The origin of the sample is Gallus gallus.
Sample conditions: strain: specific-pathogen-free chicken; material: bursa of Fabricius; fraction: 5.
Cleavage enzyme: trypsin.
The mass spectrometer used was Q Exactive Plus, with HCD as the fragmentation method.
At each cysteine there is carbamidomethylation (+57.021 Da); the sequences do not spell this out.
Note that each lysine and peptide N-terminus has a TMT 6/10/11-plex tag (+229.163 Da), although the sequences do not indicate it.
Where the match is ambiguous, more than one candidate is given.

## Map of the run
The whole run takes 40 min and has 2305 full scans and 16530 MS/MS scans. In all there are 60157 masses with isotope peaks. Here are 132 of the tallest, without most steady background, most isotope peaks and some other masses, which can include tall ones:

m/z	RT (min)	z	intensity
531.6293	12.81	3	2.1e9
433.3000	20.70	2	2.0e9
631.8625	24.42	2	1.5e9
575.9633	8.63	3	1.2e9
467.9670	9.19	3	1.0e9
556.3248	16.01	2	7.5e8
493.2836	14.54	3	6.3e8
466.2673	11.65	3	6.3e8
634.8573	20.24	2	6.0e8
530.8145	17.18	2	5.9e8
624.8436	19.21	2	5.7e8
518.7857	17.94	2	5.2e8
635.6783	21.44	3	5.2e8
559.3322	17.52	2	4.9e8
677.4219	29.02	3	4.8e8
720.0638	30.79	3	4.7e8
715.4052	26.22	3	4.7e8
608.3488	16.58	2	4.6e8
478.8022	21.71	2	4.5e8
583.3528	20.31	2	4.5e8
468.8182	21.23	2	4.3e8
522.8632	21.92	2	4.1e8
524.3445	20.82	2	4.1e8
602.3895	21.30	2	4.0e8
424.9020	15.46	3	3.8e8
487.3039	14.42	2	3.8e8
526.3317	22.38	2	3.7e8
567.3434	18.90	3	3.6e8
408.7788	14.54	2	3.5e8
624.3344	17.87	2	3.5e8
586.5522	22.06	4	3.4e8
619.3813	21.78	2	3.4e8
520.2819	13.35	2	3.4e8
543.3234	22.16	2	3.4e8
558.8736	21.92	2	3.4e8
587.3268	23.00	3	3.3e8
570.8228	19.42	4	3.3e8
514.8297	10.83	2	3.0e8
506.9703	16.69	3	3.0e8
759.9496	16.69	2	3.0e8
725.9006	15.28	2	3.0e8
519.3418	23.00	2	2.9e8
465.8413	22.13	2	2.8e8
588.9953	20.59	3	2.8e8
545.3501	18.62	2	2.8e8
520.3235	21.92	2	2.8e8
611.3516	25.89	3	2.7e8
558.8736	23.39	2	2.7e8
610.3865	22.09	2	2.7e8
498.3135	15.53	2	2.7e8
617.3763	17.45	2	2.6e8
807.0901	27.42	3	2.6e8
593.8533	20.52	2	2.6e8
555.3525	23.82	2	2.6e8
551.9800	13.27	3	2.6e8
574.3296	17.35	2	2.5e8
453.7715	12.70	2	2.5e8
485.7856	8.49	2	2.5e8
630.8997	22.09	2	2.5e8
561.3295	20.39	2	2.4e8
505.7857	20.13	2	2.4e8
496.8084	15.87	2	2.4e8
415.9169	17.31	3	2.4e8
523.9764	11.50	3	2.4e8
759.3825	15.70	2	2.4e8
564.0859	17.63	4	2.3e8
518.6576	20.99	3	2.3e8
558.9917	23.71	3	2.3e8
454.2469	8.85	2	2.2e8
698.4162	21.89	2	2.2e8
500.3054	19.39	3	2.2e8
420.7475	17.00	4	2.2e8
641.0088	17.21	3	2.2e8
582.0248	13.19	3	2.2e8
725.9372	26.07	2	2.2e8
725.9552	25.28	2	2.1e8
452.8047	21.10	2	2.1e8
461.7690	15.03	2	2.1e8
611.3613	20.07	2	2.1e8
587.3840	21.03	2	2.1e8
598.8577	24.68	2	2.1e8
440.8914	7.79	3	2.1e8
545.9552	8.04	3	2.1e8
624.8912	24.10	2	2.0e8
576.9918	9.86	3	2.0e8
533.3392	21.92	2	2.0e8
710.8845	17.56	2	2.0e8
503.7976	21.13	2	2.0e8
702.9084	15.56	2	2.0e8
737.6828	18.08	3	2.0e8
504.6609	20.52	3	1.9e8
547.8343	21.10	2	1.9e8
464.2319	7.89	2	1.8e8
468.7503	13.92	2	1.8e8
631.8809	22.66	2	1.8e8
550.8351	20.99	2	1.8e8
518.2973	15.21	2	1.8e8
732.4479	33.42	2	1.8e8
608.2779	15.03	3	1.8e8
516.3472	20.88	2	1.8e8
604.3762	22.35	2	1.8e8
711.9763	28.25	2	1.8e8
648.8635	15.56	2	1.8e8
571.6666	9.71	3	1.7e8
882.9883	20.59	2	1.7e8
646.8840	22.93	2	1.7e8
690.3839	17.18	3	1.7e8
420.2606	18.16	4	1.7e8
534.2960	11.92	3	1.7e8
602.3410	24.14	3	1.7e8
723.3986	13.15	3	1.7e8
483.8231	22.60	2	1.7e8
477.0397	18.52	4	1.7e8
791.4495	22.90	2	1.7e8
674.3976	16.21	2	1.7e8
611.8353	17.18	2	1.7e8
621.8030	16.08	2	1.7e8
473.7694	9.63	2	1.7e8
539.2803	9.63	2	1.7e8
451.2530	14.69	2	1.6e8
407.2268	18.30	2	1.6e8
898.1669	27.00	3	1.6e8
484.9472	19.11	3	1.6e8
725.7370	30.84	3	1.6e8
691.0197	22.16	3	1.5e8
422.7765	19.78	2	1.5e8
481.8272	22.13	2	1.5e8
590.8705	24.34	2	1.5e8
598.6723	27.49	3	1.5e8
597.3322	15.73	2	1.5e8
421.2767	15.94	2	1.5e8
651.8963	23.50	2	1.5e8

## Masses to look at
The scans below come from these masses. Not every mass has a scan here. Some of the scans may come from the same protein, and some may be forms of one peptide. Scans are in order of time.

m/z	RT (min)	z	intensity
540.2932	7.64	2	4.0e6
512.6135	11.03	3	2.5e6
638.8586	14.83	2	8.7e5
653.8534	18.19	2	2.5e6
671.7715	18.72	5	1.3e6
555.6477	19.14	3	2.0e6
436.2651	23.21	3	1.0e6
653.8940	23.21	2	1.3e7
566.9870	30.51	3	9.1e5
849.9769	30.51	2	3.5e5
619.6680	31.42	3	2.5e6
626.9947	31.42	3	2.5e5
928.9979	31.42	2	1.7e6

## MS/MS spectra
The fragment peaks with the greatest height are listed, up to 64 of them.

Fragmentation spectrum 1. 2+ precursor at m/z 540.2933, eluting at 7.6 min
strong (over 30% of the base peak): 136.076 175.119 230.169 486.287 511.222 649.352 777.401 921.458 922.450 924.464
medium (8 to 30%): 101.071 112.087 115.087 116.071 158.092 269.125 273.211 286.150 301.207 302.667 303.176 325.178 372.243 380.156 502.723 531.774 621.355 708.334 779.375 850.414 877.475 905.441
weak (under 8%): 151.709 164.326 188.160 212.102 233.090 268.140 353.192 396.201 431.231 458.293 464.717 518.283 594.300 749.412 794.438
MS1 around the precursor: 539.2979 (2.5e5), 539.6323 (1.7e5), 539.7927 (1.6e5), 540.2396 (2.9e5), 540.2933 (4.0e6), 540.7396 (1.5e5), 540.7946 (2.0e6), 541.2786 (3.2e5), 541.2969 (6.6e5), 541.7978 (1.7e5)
What it could be:
* AANYQQR - 0.99
From: Syntaxin-7 (STX7, Q5ZMP2)
Identified fragments: 101.071 Imm-Q, 112.087 Imm-R-NH3, 136.076 Imm-Y, 158.092 y1-NH3, 175.119 y1, 230.169 tag ion, 273.211 a1, 286.150 y2-NH3, 301.207 b1, 303.176 y2, 372.243 b2, 431.231 y3, 458.293 a3, 486.287 b3, 531.774 precursor-NH3(2+), 594.300 y4, 621.355 a4, 649.352 b4, 708.334 y5, 749.412 a5, 777.401 b5, 779.375 y6

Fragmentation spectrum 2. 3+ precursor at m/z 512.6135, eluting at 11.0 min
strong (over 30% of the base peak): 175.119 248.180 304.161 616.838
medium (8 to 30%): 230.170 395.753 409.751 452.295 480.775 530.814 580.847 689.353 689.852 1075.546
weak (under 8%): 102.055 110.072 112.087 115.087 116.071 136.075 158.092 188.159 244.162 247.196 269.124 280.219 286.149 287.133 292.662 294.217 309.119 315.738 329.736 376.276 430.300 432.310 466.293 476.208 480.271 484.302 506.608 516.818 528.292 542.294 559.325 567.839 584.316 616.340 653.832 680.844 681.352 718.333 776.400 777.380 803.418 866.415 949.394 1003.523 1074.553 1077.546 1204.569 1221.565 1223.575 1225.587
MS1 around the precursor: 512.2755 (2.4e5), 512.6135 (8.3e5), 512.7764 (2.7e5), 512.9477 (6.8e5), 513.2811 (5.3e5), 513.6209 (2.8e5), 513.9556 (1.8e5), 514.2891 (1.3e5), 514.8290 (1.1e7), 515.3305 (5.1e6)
What it could be:
* KACLEGDER - 0.99
From: Tetraspanin-18 (TSPAN18, A0A8V0ZLT4)
Identified fragments: 102.055 Imm-E, 112.087 Imm-R-NH3, 158.092 y1-NH3, 175.119 y1, 230.170 tag ion, 286.149 y2-H2O, 287.133 y2-NH3, 294.217 b1(2+), 304.161 y2, 329.736 b2(2+), 409.751 b3(2+), 466.293 b4(2+), 476.208 y4, 506.608 precursor-H2O(3+), 530.814 b5(2+), 559.325 b6(2+), 616.838 b7(2+), 681.352 b8(2+), 718.333 y6, 949.394 y8

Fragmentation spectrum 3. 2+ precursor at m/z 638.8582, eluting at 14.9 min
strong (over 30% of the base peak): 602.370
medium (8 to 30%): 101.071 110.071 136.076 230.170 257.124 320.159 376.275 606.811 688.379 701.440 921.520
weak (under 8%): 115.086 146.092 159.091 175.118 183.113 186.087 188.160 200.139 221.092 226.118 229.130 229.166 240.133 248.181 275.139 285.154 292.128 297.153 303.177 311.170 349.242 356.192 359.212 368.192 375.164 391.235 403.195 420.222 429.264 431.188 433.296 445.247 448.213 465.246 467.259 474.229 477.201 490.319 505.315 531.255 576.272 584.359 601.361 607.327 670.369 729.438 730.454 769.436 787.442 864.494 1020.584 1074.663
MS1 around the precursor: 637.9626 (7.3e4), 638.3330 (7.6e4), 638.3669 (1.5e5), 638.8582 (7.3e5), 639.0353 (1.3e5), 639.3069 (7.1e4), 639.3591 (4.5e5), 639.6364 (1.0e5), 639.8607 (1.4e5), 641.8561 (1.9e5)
What it could be: unidentified

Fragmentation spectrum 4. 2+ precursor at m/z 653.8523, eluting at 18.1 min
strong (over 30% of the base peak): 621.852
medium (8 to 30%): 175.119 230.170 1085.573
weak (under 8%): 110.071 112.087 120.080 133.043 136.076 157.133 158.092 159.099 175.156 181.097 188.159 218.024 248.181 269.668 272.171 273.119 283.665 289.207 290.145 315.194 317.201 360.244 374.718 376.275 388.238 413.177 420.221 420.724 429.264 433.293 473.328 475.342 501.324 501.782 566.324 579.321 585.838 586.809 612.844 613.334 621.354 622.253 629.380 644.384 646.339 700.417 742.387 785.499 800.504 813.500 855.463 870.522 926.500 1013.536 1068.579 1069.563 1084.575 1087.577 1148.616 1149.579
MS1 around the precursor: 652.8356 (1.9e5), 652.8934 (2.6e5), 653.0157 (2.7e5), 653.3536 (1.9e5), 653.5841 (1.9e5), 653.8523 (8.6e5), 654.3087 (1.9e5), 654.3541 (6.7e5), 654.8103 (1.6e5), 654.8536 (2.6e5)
What it could be:
* SALQALGM[Oxidation]DR - 0.99
From: Spliceosome associated factor 3, U4/U6 recycling protein (SART3, A0A8V0ZQW6)
Identified fragments: 112.087 Imm-R-NH3, 158.092 y1-NH3, 175.119 y1, 230.170 tag ion, 273.119 y2-NH3, 289.207 a1, 290.145 y2, 317.201 b1, 360.244 a2, 388.238 b2, 473.328 a3, 501.324 b3, 621.852 precursor-CH4SO(2+), 629.380 b4, 700.417 b5, 742.387 y7-CH4SO, 813.500 b6, 855.463 y8-CH4SO, 870.522 b7, 926.500 y9-CH4SO, 1068.579 b9-CH4SO

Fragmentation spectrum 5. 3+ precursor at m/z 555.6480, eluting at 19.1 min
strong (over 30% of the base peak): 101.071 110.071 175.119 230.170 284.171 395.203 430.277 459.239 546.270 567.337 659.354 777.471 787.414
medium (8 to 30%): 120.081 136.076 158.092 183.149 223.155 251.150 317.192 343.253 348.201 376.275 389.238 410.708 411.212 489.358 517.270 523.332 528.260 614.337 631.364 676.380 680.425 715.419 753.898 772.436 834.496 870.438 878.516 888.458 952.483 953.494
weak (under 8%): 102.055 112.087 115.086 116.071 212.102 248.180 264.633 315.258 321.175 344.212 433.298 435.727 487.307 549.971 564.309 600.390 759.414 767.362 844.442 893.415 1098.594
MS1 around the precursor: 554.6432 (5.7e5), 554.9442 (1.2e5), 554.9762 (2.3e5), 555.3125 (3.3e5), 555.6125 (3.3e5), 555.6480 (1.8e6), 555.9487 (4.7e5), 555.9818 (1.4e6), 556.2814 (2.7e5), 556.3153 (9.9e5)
What it could be:
* NN[Deamidated]SLQTPLHIAAR - 0.95
* N[Deamidated]NSLQTPLHIAAR - 0.05
From: Serine/threonine-protein phosphatase 6 regulatory ankyrin repeat subunit B (ANKRD44, Q5F478)
Identified fragments (first sequence): 101.071 Imm-Q, 110.071 Imm-H, 112.087 Imm-R-NH3, 158.092 y1-NH3, 175.119 y1, 223.155 int(LH-CO), 230.170 tag ion, 251.150 int(LH), 284.171 y5(2+), 317.192 y3, 344.212 b1, 348.201 int(PLH), 389.238 y7(2+), 430.277 y4, 459.239 b2, 528.260 b3-H2O, 546.270 b3, 549.971 precursor-NH3(3+), 567.337 y5, 631.364 a4, 659.354 b4, 680.425 y6, 759.414 a5, 777.471 y7, 787.414 b5, 878.516 y8, 888.458 b6, 1098.594 b8

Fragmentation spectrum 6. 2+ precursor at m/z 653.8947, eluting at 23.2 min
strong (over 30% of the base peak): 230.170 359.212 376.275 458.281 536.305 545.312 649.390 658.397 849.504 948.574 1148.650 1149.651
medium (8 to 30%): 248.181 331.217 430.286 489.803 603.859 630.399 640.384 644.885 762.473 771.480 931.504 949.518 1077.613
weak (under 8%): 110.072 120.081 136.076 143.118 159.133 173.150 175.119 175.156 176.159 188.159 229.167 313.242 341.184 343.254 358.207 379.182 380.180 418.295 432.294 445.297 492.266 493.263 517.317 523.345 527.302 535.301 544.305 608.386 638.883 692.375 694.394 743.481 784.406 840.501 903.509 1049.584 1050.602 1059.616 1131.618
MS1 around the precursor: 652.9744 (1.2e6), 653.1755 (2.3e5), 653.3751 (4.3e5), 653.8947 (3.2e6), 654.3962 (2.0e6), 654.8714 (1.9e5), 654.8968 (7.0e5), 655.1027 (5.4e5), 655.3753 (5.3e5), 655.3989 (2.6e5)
What it could be:
* EVSILCK - 0.99
From: Serine/threonine-protein phosphatase 6 regulatory ankyrin repeat subunit B (ANKRD44, Q5F478)
Identified fragments: 230.170 tag ion, 331.217 a1, 359.212 b1, 376.275 y1, 430.286 a2, 458.281 b2, 517.317 a3, 527.302 b3-H2O, 536.305 y2, 545.312 b3, 630.399 a4, 640.384 b4-H2O, 644.885 precursor-H2O(2+), 649.390 y3, 658.397 b4, 743.481 a5, 762.473 y4, 771.480 b5, 849.504 y5, 931.504 b6, 948.574 y6

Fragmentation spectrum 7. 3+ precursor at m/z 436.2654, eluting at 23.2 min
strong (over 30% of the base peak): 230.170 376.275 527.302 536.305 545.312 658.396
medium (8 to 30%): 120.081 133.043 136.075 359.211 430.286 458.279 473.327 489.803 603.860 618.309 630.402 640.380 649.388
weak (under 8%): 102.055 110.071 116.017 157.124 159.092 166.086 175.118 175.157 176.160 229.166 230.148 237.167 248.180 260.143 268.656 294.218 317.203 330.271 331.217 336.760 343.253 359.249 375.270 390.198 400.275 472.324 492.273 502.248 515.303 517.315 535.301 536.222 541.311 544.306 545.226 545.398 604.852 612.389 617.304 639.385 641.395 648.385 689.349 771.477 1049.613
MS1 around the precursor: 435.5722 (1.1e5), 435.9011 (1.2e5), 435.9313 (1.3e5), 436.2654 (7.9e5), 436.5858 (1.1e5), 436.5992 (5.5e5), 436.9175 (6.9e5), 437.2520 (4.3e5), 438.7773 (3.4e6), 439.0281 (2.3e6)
The same neutral mass as scan 6, at another charge and at about the same time. The peaks in common include scan 6's b1, b2, b3, b4, b5, y1, y2 and y3.
What it could be:
* EVSILCK - 0.99
From: Serine/threonine-protein phosphatase 6 regulatory ankyrin repeat subunit B (ANKRD44, Q5F478)
Identified fragments: 102.055 Imm-E, 133.043 Imm-C(cam), 230.170 tag ion, 260.143 y2-NH3(2+), 268.656 y2(2+), 331.217 a1, 359.211 b1, 359.249 y1-NH3, 376.275 y1, 430.286 a2, 458.279 b2, 517.315 a3, 527.302 b3-H2O, 536.305 y2, 545.312 b3, 630.402 a4, 640.380 b4-H2O, 649.388 y3, 658.396 b4, 771.477 b5

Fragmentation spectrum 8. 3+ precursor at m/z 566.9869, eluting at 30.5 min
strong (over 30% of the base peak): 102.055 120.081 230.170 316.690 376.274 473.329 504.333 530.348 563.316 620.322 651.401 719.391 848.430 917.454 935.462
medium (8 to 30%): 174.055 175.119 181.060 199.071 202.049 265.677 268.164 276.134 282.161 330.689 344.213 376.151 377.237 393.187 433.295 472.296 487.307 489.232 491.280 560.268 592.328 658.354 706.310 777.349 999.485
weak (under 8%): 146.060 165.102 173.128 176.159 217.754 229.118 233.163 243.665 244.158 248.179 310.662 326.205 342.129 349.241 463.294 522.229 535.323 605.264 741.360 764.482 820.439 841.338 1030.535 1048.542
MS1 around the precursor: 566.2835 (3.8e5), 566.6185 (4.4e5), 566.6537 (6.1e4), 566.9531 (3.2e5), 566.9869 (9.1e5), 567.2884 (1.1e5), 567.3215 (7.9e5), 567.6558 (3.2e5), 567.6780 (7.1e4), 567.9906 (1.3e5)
What it could be:
* NFEVESLFQK - 0.99
From: Mitogen-activated protein kinase kinase kinase 1 (MAP3K1, A0A8V0YIE3)
Identified fragments: 102.055 Imm-E, 120.081 Imm-F, 229.118 int(EV), 230.170 tag ion, 244.158 y2-NH3(2+), 276.134 int(FQ), 326.205 y3(2+), 344.213 b1, 376.274 y1, 487.307 y2-NH3, 491.280 b2, 504.333 y2, 592.328 a3, 620.322 b3, 651.401 y3, 719.391 b4, 764.482 y4, 820.439 a5, 848.430 b5, 917.454 b6-H2O, 935.462 b6, 1030.535 b7-H2O, 1048.542 b7

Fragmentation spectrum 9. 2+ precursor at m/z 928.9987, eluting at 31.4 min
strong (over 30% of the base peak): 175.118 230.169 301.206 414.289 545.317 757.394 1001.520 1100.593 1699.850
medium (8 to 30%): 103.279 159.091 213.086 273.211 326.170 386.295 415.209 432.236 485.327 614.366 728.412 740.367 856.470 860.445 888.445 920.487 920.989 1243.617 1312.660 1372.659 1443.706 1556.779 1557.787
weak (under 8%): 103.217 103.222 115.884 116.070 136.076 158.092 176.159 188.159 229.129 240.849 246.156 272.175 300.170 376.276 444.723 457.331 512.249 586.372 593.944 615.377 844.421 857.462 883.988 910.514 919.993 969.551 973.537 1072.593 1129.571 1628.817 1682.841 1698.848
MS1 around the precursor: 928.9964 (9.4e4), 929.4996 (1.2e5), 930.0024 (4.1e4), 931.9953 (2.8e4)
What it could be:
* ALAENCLVPDLWAR - 0.99
From: Spliceosome associated factor 3, U4/U6 recycling protein (SART3, A0A8V0ZQW6)
Identified fragments: 158.092 y1-NH3, 159.091 Imm-W, 175.118 y1, 213.086 int(PD), 229.129 y2-NH3, 230.169 tag ion, 246.156 y2, 272.175 int(LW-CO), 273.211 a1, 300.170 int(LW), 301.206 b1, 326.170 int(PDL), 386.295 a2, 414.289 b2, 415.209 y3-NH3, 432.236 y3, 457.331 a3, 485.327 b3, 512.249 int(PDLW), 545.317 y4, 586.372 a4, 614.366 b4, 728.412 b5, 740.367 y6-NH3, 757.394 y6, 856.470 y7, 860.445 a6, 888.445 b6, 919.993 precursor-H2O(2+), 920.487 precursor-NH3(2+), 920.989 precursor-NH3(2+) M+1, 969.551 y8, 1001.520 b7, 1072.593 a8, 1100.593 b8, 1129.571 y9, 1243.617 y10, 1312.660 b10, 1372.659 y11, 1443.706 y12, 1556.779 y13, 1557.787 y13 M+1

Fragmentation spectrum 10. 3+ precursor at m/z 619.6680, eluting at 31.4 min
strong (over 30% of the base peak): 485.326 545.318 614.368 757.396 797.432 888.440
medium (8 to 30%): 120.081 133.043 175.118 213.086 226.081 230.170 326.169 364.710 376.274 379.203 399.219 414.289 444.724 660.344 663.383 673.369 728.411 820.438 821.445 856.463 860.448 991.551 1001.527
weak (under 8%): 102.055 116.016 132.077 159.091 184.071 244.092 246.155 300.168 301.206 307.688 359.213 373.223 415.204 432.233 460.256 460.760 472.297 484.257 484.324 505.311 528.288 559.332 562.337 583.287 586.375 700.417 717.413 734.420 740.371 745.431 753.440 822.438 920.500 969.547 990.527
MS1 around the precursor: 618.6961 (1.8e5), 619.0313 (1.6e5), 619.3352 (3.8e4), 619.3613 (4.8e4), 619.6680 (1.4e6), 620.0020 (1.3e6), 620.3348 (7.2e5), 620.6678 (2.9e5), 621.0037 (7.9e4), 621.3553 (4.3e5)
Same neutral mass as scan 9, in a different charge state and at about the same time. The peaks in common include scan 9's b7, y1, y2, y3, y4, y6, y7 and y8.
What it could be:
* ALAENCLVPDLWAR - 0.99
From: Spliceosome associated factor 3, U4/U6 recycling protein (SART3, A0A8V0ZQW6)
Identified fragments: 102.055 Imm-E, 133.043 Imm-C(cam), 159.091 Imm-W, 175.118 y1, 213.086 int(PD), 226.081 int(EN-H2O), 230.170 tag ion, 244.092 int(EN), 246.155 y2, 300.168 int(LW), 301.206 b1, 326.169 int(PDL), 379.203 y6(2+), 414.289 b2, 415.204 y3-NH3, 432.233 y3, 485.326 b3, 528.288 y4-NH3, 545.318 y4, 583.287 int(PDLWA), 586.375 a4, 614.368 b4, 660.344 y5, 700.417 a5, 728.411 b5, 740.371 y6-NH3, 757.396 y6, 856.463 y7, 860.448 a6, 888.440 b6, 969.547 y8, 1001.527 b7

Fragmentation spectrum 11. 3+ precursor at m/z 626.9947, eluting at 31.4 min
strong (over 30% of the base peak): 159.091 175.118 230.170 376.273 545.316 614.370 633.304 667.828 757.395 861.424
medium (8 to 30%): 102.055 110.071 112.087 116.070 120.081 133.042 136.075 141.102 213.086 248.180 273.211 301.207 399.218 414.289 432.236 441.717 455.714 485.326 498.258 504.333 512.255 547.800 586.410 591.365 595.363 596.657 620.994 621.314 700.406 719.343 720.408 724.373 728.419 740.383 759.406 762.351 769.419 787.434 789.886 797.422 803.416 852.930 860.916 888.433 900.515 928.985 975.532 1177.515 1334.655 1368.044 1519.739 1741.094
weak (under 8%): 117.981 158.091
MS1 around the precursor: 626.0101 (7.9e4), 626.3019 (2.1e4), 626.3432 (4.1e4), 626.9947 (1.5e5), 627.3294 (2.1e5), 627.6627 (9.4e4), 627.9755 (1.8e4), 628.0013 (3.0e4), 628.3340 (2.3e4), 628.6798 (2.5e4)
Compared with scan 9, this peptide measures about 21.98 Da heavier. The peaks in common include that scan's b2, b3, b4, b5, b6, y1, y3 and y4. Moved by the same mass: scan 9's b10 to 1334.655.
What it could be:
* ALAENCLVPDLWAR and a sodium ion in place of a proton (+21.982 Da), position not fixed by the fragments - 0.90
From: Spliceosome associated factor 3, U4/U6 recycling protein (SART3, A0A8V0ZQW6)
Identified fragments: 102.055 Imm-E, 112.087 Imm-R-NH3, 133.042 Imm-C(cam), 158.091 y1-NH3, 159.091 Imm-W, 175.118 y1, 230.170 tag ion, 273.211 a1, 301.207 b1, 414.289 b2, 432.236 y3, 485.326 b3, 545.316 y4, 614.370 b4, 620.994 precursor-H2O(3+), 621.314 precursor-NH3(3+), 633.304 y10(2+), 728.419 b5, 762.351 y6-NH3, 789.886 y13(2+), 861.424 y7-NH3, 888.433 b6, 1334.655 b10

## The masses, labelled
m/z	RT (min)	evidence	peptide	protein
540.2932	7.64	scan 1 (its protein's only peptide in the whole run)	AANYQQR	STX7 (rests on one peptide)
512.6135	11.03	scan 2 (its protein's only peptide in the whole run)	KACLEGDER	TSPAN18 (rests on one peptide)
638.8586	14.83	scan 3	no label	-
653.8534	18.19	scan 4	SALQALGM[Oxidation]DR	SART3
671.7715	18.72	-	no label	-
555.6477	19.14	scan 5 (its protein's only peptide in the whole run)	NN[Deamidated]SLQTPLHIAAR (site uncertain)	ANKRD44 (rests on one peptide)
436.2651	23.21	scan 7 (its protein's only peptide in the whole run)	EVSILCK	ANKRD44 (rests on one peptide)
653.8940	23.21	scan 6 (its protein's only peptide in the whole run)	EVSILCK	ANKRD44 (rests on one peptide)
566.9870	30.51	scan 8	NFEVESLFQK	MAP3K1
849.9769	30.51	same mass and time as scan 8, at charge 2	NFEVESLFQK	MAP3K1
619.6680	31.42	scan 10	ALAENCLVPDLWAR	SART3
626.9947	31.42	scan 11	ALAENCLVPDLWAR with a sodium ion in place of a proton (+21.982 Da) (unlocalised)	SART3
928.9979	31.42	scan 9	ALAENCLVPDLWAR	SART3

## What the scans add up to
- Scans 4, 9, 10 and 11: 2 peptides of Spliceosome associated factor 3, U4/U6 recycling protein (SART3, A0A8V0ZQW6). These scans cover residues 309-322 and 730-739 of its 935 residues.
- Scans 5, 6 and 7: 2 peptides of Serine/threonine-protein phosphatase 6 regulatory ankyrin repeat subunit B (ANKRD44, Q5F478). These scans cover residues 723-729 and 936-948 of its 990 residues.